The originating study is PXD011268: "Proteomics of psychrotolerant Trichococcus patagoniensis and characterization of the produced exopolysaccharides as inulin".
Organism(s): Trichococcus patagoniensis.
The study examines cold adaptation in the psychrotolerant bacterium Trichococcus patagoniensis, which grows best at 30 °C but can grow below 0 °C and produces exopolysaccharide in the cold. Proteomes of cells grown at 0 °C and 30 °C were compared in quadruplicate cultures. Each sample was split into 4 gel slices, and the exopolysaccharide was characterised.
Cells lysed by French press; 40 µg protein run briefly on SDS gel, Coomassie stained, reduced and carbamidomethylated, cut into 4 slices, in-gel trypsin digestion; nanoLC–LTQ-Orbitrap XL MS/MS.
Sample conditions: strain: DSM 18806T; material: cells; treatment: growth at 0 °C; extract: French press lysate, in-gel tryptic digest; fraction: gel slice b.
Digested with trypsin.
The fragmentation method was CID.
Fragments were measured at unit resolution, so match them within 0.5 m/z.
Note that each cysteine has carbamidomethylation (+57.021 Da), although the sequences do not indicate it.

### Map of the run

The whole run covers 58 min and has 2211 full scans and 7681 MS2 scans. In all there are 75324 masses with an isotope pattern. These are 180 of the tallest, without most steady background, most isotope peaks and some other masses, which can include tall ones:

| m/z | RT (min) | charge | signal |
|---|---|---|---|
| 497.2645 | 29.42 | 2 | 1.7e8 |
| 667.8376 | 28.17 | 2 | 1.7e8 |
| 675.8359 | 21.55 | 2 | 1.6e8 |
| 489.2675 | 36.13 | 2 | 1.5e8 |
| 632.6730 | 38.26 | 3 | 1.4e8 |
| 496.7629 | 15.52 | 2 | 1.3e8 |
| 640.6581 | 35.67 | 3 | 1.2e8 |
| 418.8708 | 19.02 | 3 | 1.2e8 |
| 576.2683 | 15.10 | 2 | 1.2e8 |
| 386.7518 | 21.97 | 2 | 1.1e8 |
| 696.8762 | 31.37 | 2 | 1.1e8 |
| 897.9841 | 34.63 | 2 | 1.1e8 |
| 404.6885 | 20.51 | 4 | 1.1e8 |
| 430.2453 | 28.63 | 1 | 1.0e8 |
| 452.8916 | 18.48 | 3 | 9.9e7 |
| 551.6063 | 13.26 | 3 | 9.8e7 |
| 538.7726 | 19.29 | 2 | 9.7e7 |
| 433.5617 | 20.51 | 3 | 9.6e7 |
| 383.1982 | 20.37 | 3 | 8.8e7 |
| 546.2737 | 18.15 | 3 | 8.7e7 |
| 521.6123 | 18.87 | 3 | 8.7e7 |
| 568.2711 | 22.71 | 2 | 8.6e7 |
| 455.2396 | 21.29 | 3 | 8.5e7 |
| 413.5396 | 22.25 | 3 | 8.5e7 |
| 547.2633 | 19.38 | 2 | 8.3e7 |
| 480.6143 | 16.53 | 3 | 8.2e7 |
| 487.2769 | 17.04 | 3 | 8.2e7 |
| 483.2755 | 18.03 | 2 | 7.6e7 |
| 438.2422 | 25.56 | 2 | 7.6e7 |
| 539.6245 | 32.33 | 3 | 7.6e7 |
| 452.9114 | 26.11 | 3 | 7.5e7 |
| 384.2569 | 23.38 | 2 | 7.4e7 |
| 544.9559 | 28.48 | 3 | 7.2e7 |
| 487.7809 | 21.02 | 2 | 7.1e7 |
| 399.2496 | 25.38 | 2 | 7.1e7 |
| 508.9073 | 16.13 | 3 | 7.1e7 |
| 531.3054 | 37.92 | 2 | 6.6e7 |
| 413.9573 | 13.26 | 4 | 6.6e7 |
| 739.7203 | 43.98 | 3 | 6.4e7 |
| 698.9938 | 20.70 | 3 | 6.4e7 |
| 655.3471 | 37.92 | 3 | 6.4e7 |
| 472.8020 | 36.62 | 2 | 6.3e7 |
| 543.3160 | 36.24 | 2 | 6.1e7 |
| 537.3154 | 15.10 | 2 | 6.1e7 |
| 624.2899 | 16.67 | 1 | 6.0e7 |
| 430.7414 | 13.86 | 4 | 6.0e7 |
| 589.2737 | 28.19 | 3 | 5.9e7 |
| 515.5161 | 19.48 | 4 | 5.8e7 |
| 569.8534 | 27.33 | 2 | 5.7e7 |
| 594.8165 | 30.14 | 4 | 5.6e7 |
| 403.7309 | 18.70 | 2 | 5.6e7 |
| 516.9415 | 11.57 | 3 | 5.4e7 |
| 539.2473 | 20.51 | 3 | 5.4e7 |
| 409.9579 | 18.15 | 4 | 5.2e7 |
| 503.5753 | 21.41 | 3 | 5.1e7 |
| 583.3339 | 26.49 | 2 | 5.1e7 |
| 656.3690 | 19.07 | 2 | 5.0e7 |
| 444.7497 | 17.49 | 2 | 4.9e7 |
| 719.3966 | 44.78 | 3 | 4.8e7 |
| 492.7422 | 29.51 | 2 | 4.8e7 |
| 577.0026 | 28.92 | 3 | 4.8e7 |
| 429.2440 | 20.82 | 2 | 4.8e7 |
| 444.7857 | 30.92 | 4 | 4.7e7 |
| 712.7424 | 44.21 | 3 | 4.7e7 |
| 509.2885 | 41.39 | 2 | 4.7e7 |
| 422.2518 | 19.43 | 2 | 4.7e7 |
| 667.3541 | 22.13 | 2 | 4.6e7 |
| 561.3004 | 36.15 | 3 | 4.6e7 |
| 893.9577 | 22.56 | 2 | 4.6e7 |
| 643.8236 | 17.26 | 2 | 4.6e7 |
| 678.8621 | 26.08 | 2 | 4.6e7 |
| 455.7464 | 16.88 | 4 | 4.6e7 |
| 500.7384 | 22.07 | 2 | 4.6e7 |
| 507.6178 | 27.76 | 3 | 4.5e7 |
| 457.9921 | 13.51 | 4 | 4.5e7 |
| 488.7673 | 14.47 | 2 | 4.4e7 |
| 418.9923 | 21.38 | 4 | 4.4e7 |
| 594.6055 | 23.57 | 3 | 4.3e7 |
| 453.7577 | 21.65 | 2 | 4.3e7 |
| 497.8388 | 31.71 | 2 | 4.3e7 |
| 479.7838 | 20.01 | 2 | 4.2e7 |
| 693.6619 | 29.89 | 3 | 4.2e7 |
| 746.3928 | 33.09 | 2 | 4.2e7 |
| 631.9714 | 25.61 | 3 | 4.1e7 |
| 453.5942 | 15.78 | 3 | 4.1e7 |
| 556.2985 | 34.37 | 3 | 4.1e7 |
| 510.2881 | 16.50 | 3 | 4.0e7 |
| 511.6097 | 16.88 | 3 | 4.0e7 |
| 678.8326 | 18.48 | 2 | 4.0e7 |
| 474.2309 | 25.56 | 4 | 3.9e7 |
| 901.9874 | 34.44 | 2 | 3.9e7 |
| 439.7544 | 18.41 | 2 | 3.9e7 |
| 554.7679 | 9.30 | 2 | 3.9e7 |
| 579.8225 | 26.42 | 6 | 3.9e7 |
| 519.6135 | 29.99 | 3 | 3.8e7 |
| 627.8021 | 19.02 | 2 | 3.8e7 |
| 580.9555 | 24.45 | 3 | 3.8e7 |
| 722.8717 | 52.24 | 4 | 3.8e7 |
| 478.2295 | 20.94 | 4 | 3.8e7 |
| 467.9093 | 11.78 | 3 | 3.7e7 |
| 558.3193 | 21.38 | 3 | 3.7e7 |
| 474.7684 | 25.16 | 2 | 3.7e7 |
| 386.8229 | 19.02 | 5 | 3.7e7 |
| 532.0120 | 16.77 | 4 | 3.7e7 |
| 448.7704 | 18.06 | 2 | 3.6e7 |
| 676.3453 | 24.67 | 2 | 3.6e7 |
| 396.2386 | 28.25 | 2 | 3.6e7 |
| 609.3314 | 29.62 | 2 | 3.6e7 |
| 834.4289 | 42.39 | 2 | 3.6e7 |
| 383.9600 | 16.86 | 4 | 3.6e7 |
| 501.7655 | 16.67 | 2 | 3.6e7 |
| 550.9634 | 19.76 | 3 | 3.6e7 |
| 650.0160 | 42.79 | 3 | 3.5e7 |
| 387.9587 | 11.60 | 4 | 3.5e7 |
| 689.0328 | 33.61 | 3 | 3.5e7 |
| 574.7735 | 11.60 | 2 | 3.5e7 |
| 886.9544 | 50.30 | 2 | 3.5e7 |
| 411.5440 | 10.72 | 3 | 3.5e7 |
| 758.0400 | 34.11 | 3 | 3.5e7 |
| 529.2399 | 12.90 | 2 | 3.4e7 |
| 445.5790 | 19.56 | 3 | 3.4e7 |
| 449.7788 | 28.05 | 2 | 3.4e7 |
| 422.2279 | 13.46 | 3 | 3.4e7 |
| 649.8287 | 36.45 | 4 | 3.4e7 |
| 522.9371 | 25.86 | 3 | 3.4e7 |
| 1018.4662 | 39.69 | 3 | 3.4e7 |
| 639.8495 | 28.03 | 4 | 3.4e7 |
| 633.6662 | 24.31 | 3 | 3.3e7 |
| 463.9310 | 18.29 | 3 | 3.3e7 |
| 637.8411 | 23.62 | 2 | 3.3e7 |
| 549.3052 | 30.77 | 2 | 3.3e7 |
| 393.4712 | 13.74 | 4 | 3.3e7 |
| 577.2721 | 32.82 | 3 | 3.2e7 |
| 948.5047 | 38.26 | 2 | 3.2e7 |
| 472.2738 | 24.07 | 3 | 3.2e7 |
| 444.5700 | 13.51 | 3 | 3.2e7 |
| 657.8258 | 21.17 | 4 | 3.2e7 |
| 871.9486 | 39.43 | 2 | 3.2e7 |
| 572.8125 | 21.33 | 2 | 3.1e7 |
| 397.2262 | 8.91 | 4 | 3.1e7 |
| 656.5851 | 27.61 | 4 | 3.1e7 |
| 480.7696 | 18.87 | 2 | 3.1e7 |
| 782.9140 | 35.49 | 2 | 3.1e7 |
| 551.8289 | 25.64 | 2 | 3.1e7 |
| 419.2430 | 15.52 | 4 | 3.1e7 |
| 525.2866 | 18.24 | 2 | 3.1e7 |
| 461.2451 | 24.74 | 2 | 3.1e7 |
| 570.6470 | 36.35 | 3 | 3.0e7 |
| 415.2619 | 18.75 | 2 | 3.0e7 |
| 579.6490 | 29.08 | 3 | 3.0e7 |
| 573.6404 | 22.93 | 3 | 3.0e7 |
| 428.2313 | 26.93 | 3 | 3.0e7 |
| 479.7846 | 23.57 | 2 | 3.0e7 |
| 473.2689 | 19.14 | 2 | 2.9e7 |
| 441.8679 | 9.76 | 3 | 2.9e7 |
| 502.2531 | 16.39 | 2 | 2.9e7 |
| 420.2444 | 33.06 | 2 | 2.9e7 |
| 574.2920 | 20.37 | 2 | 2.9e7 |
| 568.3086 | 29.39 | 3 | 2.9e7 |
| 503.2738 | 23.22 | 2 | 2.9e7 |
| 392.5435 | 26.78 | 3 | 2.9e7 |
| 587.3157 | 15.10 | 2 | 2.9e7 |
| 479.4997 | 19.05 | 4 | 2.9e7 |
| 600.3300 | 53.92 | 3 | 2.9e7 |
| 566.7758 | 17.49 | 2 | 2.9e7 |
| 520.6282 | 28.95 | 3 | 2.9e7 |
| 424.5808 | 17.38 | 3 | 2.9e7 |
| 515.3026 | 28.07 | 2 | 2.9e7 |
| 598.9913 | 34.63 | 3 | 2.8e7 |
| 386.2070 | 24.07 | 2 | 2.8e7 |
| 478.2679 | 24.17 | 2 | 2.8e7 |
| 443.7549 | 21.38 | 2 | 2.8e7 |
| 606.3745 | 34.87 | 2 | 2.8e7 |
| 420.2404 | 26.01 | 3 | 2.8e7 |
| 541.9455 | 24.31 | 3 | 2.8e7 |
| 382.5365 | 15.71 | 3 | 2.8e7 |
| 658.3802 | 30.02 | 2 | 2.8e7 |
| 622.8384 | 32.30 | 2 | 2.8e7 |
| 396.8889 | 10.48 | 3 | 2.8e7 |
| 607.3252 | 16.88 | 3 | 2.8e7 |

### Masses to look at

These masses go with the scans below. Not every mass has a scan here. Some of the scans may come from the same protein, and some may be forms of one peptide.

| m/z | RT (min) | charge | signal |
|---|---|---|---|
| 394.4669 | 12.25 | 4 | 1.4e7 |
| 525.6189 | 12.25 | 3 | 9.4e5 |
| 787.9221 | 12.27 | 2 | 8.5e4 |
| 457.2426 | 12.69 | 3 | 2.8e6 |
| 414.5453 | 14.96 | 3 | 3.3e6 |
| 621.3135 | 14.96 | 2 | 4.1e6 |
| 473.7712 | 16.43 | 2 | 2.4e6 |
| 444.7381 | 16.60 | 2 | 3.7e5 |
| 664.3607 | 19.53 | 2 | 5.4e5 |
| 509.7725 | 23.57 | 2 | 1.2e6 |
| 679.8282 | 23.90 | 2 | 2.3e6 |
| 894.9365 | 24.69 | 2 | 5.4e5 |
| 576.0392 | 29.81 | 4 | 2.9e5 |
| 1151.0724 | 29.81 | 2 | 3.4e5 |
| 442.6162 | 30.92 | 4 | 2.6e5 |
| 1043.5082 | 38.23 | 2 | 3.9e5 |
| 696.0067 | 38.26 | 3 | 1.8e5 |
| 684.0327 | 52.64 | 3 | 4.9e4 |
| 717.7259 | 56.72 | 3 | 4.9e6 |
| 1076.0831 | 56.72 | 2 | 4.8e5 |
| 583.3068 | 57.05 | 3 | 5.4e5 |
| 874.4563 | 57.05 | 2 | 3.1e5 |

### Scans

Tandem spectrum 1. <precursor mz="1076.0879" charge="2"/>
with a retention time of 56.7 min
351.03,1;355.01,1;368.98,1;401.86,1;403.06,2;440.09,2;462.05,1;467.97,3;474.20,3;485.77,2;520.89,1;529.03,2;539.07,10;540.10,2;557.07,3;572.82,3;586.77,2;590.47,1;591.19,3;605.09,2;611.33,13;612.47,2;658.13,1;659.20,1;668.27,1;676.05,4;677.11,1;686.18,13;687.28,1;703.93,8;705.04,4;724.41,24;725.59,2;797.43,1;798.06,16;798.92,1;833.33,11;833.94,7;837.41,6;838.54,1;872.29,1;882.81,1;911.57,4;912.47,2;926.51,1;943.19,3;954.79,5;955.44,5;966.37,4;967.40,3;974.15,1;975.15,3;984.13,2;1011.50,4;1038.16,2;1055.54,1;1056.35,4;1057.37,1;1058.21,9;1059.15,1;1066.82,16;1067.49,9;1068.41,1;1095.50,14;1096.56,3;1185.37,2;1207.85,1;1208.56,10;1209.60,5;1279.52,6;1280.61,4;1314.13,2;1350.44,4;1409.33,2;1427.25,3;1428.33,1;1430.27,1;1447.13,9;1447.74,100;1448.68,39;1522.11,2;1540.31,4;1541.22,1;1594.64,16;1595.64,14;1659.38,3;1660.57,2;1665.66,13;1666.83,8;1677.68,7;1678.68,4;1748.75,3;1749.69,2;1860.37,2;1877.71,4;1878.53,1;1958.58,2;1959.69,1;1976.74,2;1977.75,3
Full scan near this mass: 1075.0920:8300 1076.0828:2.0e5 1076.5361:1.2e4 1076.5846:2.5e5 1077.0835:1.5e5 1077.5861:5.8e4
Assignment: ELSGVAFPAAIEELLHAEVR
Confidence: secure, 99%
Peak identities:
403.06,y(3)
474.20,y(4)
611.33,y(5)
724.41,y(6)
837.41,y(7)
966.37,y(8)
1095.50,y(9)
1208.56,y(10)
1279.52,y(11)
1447.74,y(13)
1594.64,y(14)
798.06,y(14)^2+
1665.66,y(15)
833.33,y(15)^2+
911.57,y(17)^2+
1011.50,y(19)^2+
557.07,b(6)
703.93,b(7)
1056.35,b(11)
1677.68,b(16)
1748.75,b(17)
1877.71,b(18)
1976.74,b(19)
467.97,b(5)-18
539.07,b(6)-18
686.18,b(7)-18
1066.82,precursor-18^2+
540.10,b(6)-18 iso1
612.47,y(5) iso1
687.28,b(7)-18 iso1
705.04,b(7) iso1
725.59,y(6) iso1
838.54,y(7) iso1
967.40,y(8) iso1
1057.37,b(11) iso1
1096.56,y(9) iso1
1209.60,y(10) iso1
1280.61,y(11) iso1
1448.68,y(13) iso1
1595.64,y(14) iso1
1666.83,y(15) iso1
1678.68,b(16) iso1
1749.69,b(17) iso1
1878.53,b(18) iso1
1977.75,b(19) iso1

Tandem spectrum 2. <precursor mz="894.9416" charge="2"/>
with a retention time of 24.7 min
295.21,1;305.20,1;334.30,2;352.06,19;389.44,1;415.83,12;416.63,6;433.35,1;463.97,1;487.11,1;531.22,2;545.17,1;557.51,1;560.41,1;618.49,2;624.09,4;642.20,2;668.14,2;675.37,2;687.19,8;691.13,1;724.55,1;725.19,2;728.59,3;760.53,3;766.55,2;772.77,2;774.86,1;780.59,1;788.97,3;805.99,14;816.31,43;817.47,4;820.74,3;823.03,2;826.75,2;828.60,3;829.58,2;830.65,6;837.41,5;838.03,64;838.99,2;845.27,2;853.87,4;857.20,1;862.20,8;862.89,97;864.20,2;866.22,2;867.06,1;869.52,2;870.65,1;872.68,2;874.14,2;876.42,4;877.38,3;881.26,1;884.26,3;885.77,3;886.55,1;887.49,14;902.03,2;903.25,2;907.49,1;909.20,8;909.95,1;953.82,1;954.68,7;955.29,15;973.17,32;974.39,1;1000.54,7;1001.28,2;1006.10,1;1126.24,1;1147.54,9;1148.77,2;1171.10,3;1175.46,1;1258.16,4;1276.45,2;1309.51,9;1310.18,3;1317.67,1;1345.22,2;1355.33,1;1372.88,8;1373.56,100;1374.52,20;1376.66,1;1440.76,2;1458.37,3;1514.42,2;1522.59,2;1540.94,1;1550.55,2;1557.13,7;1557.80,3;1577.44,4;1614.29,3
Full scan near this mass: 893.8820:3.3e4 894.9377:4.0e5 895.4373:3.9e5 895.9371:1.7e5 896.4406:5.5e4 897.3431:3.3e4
Assignment: GGPGM(+15.99)PEM(+15.99)LAPTSSIVGR
Confidence: secure, 99%
Peak identities:
816.31,y(8)
887.49,y(9)
1000.54,y(10)
1147.54,y(11)
1276.45,y(12)
1373.56,y(13)
687.19,y(13)^2+
838.03,y(16)^2+
415.83,b(5)
973.17,b(10)
1458.37,b(15)
1557.80,b(16)
624.09,b(7)-18
884.26,b(9)-18
955.29,b(10)-18
885.77,precursor-18^2+
817.47,y(8) iso1
1374.52,y(13) iso1

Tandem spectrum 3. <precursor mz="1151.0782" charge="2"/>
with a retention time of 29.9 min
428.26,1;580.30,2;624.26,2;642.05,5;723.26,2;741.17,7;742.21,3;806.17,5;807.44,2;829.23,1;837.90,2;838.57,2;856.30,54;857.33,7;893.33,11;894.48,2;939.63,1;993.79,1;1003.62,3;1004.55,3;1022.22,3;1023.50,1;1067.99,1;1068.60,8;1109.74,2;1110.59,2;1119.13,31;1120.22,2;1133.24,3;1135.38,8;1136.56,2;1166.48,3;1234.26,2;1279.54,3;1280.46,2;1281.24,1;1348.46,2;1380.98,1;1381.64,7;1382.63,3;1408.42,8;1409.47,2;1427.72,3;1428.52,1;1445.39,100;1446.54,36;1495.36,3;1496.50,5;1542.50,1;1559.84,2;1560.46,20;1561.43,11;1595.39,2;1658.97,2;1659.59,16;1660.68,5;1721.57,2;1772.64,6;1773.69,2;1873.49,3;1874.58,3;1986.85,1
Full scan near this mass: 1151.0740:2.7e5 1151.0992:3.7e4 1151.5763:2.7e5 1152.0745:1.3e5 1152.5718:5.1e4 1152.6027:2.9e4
Assignment: AKDITIVDPNVIESPEREEM(+15.99)
Confidence: secure, 99%
Peak identities:
806.17,y(6)
893.33,y(7)
1022.22,y(8)
1135.38,y(9)
1445.39,y(12)
1560.46,y(13)
1659.59,y(14)
1772.64,y(15)
642.05,b(6)
741.17,b(7)
856.30,b(8)
1166.48,b(11)
1279.54,b(12)
1408.42,b(13)
1721.57,b(16)
1068.60,b(19)^2+
742.21,b(7) iso1
857.33,b(8) iso1
894.48,y(7) iso1
1136.56,y(9) iso1
1280.46,b(12) iso1
1409.47,b(13) iso1
1446.54,y(12) iso1
1561.43,y(13) iso1
1660.68,y(14) iso1
1773.69,y(15) iso1

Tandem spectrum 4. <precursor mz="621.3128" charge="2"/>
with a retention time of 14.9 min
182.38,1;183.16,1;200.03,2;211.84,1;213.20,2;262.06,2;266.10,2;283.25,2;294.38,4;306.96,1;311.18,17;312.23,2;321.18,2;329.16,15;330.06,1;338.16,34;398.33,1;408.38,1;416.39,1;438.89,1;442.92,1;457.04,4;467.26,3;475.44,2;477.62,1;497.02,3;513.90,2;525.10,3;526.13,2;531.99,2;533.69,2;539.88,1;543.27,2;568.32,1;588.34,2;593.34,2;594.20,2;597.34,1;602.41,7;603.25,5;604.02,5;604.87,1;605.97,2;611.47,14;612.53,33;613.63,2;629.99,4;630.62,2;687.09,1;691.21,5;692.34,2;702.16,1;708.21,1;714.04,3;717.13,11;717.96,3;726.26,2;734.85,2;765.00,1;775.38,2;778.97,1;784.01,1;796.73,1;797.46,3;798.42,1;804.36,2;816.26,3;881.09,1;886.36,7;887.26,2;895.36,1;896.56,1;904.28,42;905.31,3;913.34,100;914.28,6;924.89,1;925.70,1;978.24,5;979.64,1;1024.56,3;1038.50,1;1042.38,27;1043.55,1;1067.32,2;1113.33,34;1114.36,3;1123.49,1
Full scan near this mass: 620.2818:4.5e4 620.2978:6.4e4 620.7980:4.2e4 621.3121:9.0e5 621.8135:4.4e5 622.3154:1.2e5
Assignment: KAEPVSYEYR
Confidence: secure, 99%
Peak identities:
338.16,y(2)
467.26,y(3)
629.99,y(4)
717.13,y(5)
816.26,y(6)
913.34,y(7)
1042.38,y(8)
1113.33,y(9)
200.03,b(2)
329.16,b(3)
525.10,b(5)
775.38,b(7)
904.28,b(8)
1067.32,b(9)
311.18,b(3)-18
886.36,b(8)-18
612.53,precursor-18^2+
717.96,y(5) iso1
905.31,b(8) iso1
914.28,y(7) iso1
1043.55,y(8) iso1
1114.36,y(9) iso1

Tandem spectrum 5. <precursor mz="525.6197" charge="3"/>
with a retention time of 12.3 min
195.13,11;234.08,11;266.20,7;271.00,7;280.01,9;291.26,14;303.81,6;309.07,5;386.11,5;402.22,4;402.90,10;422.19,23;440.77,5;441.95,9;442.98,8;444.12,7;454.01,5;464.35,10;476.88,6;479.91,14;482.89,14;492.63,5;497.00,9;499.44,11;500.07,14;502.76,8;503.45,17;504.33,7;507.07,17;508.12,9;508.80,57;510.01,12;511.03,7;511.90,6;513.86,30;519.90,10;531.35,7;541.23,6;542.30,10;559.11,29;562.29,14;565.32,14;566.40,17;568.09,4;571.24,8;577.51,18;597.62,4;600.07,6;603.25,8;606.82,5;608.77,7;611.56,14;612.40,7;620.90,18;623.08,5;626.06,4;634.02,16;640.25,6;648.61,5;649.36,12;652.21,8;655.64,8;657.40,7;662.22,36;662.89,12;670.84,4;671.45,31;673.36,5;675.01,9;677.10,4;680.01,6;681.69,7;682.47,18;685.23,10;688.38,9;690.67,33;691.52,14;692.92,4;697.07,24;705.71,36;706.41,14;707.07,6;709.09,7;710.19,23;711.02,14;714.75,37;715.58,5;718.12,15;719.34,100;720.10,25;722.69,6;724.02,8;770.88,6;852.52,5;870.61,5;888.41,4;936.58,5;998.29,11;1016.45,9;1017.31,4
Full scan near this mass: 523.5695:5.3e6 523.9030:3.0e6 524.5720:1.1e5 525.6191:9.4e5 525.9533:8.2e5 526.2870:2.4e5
Assignment: HGNLHPDRITVTSK
Confidence: secure, 99%
Peak identities:
234.08,y(2)
402.90,y(7)^2+
1016.45,y(9)
508.80,y(9)^2+
577.51,y(10)^2+
634.02,y(11)^2+
690.67,y(12)^2+
719.34,y(13)^2+
195.13,b(2)
309.07,b(3)
422.19,b(4)
559.11,b(5)
464.35,b(8)^2+
571.24,b(10)^2+
620.90,b(11)^2+
671.45,b(12)^2+
714.75,b(13)^2+
541.23,b(5)-18
542.30,b(5)-17
519.90,precursor-18^3+
1017.31,y(9) iso1

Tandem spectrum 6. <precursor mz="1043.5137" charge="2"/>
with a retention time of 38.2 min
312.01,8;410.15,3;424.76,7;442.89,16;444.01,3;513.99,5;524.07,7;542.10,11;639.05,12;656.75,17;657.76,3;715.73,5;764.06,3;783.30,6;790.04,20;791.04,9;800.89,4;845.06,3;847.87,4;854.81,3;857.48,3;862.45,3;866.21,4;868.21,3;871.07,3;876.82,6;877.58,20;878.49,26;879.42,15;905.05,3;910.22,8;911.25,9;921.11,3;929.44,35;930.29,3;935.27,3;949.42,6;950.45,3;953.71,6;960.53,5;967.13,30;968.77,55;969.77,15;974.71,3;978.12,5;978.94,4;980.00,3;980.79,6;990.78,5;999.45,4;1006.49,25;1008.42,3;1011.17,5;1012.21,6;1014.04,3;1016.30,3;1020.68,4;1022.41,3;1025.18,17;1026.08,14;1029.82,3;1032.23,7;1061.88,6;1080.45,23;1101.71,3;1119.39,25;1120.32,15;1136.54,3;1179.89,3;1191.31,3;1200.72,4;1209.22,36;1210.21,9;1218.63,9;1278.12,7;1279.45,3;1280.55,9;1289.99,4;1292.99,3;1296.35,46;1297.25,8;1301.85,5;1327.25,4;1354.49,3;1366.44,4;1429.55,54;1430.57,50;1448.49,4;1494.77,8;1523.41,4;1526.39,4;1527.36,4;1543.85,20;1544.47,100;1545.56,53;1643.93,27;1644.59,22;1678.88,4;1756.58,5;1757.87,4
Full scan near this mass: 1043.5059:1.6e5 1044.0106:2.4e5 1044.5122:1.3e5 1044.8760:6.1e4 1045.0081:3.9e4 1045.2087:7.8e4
Assignment: DITIVDPNVIESPEREEM
Confidence: secure, 99%
Peak identities:
790.04,y(6)
1006.49,y(8)
1119.39,y(9)
1218.63,y(10)
1429.55,y(12)
1544.47,y(13)
1756.58,y(15)
929.44,y(16)^2+
442.89,b(4)
542.10,b(5)
868.21,b(8)
967.13,b(9)
1080.45,b(10)
1209.22,b(11)
1296.35,b(12)
1678.88,b(15)
968.77,b(17)^2+
312.01,b(3)-18
524.07,b(5)-18
639.05,b(6)-18
949.42,b(9)-18
1191.31,b(11)-18
1279.45,b(12)-17
444.01,b(4) iso1
791.04,y(6) iso1
1120.32,y(9) iso1
1210.21,b(11) iso1
1297.25,b(12) iso1
1430.57,y(12) iso1
1545.56,y(13) iso1

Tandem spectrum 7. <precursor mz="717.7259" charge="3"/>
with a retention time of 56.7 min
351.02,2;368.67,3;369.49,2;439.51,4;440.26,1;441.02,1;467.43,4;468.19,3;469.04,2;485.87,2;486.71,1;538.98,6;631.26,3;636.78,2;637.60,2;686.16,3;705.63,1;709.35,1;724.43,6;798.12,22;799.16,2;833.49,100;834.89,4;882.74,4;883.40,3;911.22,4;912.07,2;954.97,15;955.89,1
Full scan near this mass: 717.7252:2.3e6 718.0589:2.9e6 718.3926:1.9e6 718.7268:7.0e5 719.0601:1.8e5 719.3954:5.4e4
Assignment: ELSGVAFPAAIEELLHAEVR
Confidence: probable, 90%
Peak identities:
798.12,y(14)^2+
833.49,y(15)^2+
883.40,y(16)^2+
954.97,y(18)^2+

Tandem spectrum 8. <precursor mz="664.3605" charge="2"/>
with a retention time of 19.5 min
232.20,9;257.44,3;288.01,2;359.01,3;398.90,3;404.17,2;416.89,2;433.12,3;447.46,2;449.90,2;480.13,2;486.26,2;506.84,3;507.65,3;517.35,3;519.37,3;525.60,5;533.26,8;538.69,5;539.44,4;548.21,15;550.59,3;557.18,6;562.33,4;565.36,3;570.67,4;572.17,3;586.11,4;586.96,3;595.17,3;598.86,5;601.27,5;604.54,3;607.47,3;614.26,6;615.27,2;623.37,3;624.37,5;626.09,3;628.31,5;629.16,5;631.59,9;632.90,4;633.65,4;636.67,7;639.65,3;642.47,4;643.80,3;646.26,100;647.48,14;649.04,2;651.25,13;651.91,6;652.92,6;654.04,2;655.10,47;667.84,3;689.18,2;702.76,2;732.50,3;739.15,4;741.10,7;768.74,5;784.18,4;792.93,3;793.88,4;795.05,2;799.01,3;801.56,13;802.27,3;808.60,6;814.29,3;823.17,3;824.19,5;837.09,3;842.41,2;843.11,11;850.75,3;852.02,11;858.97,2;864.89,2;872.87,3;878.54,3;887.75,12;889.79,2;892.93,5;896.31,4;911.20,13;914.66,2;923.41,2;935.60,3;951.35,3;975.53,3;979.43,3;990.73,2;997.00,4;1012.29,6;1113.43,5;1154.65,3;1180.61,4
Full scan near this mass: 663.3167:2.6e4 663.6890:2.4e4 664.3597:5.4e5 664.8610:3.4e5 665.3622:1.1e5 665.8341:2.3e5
Assignment: LTTTSYQTTLAK
Confidence: secure, 99%
Peak identities:
533.26,y(5)
824.19,y(7)
911.20,y(8)
1012.29,y(9)
1113.43,y(10)
896.31,b(8)
548.21,y(10)-18^2+
649.04,b(6)-18
288.01,a(3)
655.10,precursor-18^2+

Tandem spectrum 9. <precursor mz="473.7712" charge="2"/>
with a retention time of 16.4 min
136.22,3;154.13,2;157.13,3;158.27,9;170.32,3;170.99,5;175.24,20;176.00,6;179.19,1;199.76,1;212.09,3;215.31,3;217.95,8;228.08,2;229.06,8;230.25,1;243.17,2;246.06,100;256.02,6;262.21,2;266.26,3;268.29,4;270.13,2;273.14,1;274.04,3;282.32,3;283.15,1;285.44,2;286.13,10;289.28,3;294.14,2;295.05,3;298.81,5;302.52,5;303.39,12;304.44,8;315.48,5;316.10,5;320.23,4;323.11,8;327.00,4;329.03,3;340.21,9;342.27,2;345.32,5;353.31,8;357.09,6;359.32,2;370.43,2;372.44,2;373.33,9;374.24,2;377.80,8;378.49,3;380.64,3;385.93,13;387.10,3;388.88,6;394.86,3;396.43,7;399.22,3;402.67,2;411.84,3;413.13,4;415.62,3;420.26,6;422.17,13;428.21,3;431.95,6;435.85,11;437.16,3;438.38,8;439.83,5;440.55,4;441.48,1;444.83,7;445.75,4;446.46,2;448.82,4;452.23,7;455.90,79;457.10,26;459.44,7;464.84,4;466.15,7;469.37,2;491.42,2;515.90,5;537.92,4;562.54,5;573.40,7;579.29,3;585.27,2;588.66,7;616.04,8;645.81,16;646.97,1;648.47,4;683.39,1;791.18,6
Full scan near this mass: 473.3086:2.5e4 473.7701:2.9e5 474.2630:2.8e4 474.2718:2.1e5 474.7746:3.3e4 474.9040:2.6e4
Assignment: no reliable match

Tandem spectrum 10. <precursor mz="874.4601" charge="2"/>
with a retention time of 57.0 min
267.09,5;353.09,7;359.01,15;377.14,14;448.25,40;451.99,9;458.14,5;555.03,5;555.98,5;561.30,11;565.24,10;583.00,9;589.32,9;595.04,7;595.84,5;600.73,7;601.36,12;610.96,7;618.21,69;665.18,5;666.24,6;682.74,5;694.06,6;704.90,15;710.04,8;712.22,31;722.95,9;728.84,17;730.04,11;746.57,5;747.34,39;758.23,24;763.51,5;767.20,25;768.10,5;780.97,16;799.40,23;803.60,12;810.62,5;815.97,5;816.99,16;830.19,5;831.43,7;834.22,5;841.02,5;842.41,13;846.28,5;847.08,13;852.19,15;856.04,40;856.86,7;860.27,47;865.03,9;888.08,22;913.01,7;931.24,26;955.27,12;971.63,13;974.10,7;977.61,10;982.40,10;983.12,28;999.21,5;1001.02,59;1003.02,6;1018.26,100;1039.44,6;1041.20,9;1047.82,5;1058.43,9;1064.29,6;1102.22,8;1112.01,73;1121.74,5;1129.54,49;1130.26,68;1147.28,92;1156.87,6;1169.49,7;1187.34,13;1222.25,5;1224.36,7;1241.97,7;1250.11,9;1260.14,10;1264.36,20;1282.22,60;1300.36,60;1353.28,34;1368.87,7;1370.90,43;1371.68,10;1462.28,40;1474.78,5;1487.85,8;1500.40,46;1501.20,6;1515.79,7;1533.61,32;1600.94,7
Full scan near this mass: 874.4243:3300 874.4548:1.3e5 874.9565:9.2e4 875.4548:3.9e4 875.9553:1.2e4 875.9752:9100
Assignment: TLADSIESALEGLAETK
Confidence: secure, 99%
Peak identities:
377.14,y(3)
448.25,y(4)
561.30,y(5)
618.21,y(6)
747.34,y(7)
860.27,y(8)
931.24,y(9)
1018.26,y(10)
1147.28,y(11)
1462.28,y(14)
1533.61,y(15)
767.20,y(15)^2+
816.99,b(8)
888.08,b(9)
1001.02,b(10)
1130.26,b(11)
1187.34,b(12)
1300.36,b(13)
1500.40,b(15)
359.01,y(3)-18
565.24,y(11)-18^2+
758.23,y(15)-18^2+
583.00,b(6)-18
712.22,b(7)-18
983.12,b(10)-18
1169.49,b(12)-18
865.03,precursor-18^2+

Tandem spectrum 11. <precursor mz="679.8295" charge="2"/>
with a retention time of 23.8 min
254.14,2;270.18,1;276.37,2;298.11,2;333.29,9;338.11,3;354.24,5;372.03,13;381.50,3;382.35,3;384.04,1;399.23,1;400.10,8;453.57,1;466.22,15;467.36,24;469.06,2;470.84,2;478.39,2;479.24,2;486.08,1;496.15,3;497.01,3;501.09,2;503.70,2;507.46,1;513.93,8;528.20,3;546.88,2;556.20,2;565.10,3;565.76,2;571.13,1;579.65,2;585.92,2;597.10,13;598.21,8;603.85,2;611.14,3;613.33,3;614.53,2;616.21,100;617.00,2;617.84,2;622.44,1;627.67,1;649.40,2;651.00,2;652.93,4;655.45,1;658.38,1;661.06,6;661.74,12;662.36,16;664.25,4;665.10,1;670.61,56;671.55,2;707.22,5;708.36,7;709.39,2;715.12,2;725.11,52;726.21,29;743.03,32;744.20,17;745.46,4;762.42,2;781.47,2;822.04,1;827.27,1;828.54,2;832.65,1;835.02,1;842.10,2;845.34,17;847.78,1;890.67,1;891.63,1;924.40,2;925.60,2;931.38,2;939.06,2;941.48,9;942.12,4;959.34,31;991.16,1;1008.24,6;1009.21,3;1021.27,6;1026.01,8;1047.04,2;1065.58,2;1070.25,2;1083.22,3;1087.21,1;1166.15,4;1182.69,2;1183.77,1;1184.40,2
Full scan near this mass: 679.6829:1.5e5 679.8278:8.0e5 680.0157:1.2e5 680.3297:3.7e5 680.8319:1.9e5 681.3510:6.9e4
Assignment: GGDGINTQPWGTR
Confidence: secure, 99%
Peak identities:
333.29,y(3)
616.21,y(5)
845.34,y(7)
959.34,y(8)
400.10,b(5)
513.93,b(6)
743.03,b(8)
1083.22,b(11)
941.48,y(8)-18
496.15,b(6)-18
497.01,b(6)-17
597.10,b(7)-18
725.11,b(8)-18
1008.24,b(10)-18
372.03,a(5)
670.61,precursor-18^2+

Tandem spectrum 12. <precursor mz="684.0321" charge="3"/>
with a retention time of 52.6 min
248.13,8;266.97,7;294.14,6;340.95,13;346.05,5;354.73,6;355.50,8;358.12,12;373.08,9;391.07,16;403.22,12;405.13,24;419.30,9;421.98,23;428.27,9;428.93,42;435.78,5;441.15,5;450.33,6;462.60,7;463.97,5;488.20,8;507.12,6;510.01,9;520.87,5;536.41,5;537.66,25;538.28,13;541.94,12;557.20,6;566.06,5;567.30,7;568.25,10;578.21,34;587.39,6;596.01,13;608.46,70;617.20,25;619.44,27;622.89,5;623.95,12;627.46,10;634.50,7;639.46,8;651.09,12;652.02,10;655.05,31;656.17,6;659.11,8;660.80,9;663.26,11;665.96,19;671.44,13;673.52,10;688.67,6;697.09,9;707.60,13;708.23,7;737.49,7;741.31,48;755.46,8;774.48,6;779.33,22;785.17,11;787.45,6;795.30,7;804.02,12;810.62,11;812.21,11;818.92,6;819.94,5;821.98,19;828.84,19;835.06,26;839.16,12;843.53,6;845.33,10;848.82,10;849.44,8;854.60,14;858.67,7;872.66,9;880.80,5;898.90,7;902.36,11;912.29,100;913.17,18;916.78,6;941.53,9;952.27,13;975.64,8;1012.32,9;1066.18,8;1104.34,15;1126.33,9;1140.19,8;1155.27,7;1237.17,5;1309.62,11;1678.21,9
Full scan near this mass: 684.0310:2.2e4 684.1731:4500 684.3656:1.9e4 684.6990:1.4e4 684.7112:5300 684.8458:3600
Assignment: LIPQVVYYVYAYGQM(+15.99)VK
Confidence: secure, 99%
Peak identities:
578.21,y(5)
741.31,y(6)
812.21,y(7)
975.64,y(8)
488.20,y(8)^2+
537.66,y(9)^2+
619.44,y(10)^2+
912.29,y(15)^2+
1309.62,b(11)
655.05,b(11)^2+

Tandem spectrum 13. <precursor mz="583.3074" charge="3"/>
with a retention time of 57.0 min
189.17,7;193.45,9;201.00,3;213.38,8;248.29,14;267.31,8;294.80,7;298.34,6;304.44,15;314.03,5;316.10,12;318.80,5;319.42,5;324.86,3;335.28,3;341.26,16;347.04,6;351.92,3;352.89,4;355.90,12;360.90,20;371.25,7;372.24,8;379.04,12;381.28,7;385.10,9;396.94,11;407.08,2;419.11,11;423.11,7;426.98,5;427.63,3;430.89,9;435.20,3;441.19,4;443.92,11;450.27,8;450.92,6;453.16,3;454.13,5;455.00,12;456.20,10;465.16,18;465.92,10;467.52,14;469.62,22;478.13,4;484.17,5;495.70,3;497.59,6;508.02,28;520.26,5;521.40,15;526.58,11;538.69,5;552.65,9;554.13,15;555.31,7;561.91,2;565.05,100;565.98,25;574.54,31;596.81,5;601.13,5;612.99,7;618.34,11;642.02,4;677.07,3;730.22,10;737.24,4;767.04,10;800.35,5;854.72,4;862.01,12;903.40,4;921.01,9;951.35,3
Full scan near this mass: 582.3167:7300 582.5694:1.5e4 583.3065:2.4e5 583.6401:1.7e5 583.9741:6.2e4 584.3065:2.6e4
Assignment: TLADSIESALEGLAETK
Confidence: probable, 90%
Peak identities:
248.29,y(2)
618.34,y(6)
430.89,y(8)^2+
574.54,y(11)^2+
730.22,b(7)

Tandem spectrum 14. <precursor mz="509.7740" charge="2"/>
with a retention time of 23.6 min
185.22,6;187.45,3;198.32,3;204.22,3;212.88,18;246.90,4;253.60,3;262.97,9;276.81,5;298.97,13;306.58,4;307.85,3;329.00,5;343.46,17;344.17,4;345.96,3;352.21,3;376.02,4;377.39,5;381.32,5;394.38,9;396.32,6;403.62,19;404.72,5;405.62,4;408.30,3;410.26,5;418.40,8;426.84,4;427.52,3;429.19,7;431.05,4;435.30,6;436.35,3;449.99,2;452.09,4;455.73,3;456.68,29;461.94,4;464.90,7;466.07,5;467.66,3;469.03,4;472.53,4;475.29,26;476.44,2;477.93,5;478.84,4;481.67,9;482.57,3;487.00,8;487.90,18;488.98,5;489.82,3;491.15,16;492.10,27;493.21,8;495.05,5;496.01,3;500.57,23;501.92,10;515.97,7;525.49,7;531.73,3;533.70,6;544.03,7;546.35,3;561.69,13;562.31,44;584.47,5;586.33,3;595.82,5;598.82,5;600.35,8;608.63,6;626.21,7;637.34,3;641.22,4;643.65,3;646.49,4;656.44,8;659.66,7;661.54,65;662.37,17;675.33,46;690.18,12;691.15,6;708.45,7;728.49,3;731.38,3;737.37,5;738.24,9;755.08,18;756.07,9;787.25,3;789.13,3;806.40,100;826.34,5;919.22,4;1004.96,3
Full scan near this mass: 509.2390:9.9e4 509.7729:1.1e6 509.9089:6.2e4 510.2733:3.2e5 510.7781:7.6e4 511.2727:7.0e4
Assignment: VLMLSDNAR
Confidence: secure, 99%
Peak identities:
475.29,y(4)
562.31,y(5)
675.33,y(6)
806.40,y(7)
403.62,y(7)^2+
344.17,b(3)
185.22,a(2)
476.44,y(4) iso1

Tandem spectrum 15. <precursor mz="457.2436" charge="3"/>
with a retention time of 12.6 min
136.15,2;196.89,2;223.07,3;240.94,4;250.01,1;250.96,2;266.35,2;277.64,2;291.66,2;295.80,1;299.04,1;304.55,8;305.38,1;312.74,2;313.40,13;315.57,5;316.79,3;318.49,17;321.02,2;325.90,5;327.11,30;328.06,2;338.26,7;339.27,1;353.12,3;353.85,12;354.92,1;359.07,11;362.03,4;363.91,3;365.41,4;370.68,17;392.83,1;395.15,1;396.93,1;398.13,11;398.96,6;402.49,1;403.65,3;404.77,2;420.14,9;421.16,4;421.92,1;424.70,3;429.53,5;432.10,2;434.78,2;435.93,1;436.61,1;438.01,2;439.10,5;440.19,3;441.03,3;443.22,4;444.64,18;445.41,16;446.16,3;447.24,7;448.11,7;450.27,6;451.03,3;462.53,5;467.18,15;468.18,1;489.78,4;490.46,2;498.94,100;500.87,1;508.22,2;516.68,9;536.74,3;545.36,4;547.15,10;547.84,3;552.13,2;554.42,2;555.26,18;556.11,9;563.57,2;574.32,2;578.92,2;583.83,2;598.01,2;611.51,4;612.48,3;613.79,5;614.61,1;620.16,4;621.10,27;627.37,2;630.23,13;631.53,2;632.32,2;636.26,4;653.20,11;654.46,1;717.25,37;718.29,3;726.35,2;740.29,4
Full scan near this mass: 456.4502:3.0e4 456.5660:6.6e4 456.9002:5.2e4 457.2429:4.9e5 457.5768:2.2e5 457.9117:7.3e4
Relative to scan 4, this peptide measures about 128.10 Da heavier. The peaks in common include that scan's y(3), y(4) and y(5). Moved by the same mass: scan 4's b(5) to 653.20 (b(6) here).
Assignment: KKAEPVSYEYR
Confidence: secure, 99%
Peak identities:
467.18,y(3)
630.23,y(4)
717.25,y(5)
359.07,y(5)^2+
621.10,y(10)^2+
277.64,b(5)^2+
653.20,b(6)
327.11,b(6)^2+
740.29,b(7)
370.68,b(7)^2+
516.68,b(9)^2+
468.18,y(3) iso1
718.29,y(5) iso1

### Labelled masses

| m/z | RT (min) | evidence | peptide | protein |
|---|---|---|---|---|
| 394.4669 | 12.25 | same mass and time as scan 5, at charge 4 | HGNLHPDRITVTSK | ilvD |
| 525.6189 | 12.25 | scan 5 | HGNLHPDRITVTSK | ilvD |
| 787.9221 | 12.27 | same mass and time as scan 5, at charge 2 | HGNLHPDRITVTSK | ilvD |
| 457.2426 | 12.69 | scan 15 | KKAEPVSYEYR | Peptidoglycan/xylan/chitin deacetylase (PgdA/CDA1 family) (A0A2T5IL22) |
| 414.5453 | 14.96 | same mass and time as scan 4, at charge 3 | KAEPVSYEYR | Peptidoglycan/xylan/chitin deacetylase (PgdA/CDA1 family) (A0A2T5IL22) |
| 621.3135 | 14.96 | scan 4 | KAEPVSYEYR | Peptidoglycan/xylan/chitin deacetylase (PgdA/CDA1 family) (A0A2T5IL22) |
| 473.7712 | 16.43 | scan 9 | unknown | - |
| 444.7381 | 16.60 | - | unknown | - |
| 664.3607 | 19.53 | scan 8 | LTTTSYQTTLAK | N-acetylmuramoyl-L-alanine amidase (A0A2T5IQF5) |
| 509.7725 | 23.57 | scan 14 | VLMLSDNAR | Fe-S cluster assembly protein SufD (A0A2T5IIV9) |
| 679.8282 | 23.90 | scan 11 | GGDGINTQPWGTR | N-acetylmuramoyl-L-alanine amidase (A0A2T5IQF5) |
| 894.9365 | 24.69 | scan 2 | GGPGM(+15.99)PEM(+15.99)LAPTSSIVGR | ilvD |
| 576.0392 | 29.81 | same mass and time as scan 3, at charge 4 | AKDITIVDPNVIESPEREEM(+15.99) | Peptidoglycan/xylan/chitin deacetylase (PgdA/CDA1 family) (A0A2T5IL22) |
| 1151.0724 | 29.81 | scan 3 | AKDITIVDPNVIESPEREEM(+15.99) | Peptidoglycan/xylan/chitin deacetylase (PgdA/CDA1 family) (A0A2T5IL22) |
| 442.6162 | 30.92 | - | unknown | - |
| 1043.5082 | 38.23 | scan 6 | DITIVDPNVIESPEREEM | Peptidoglycan/xylan/chitin deacetylase (PgdA/CDA1 family) (A0A2T5IL22) |
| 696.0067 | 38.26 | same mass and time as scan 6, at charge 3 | DITIVDPNVIESPEREEM | Peptidoglycan/xylan/chitin deacetylase (PgdA/CDA1 family) (A0A2T5IL22) |
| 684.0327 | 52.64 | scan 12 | LIPQVVYYVYAYGQM(+15.99)VK | Threonine synthase (A0A2T5IDU3) |
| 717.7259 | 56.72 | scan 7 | ELSGVAFPAAIEELLHAEVR | Threonine synthase (A0A2T5IDU3) |
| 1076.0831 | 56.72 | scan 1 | ELSGVAFPAAIEELLHAEVR | Threonine synthase (A0A2T5IDU3) |
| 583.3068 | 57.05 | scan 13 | TLADSIESALEGLAETK | Peptidoglycan/xylan/chitin deacetylase (PgdA/CDA1 family) (A0A2T5IL22) |
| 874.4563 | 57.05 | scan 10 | TLADSIESALEGLAETK | Peptidoglycan/xylan/chitin deacetylase (PgdA/CDA1 family) (A0A2T5IL22) |

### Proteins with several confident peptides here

- Scans 1, 7 and 12: 2 peptides of Threonine synthase (C8U37_11926, A0A2T5IDU3). These scans cover residues 233-249 and 455-474 of its 495 residues.
- Scans 2 and 5: 2 peptides of Dihydroxy-acid dehydratase (ilvD, A0A2T5IPE6). These scans cover residues 333-346 and 439-456 of its 565 residues.
- Scans 3, 4, 6, 10, 13 and 15: 5 peptides of Peptidoglycan/xylan/chitin deacetylase (PgdA/CDA1 family) (C8U37_10888, A0A2T5IL22). These scans cover residues 88-104, 235-245 and 440-459 of its 459 residues.
- Scans 8 and 11: 2 peptides of N-acetylmuramoyl-L-alanine amidase (C8U37_102149, A0A2T5IQF5). These scans cover residues 399-411 and 799-810 of its 821 residues.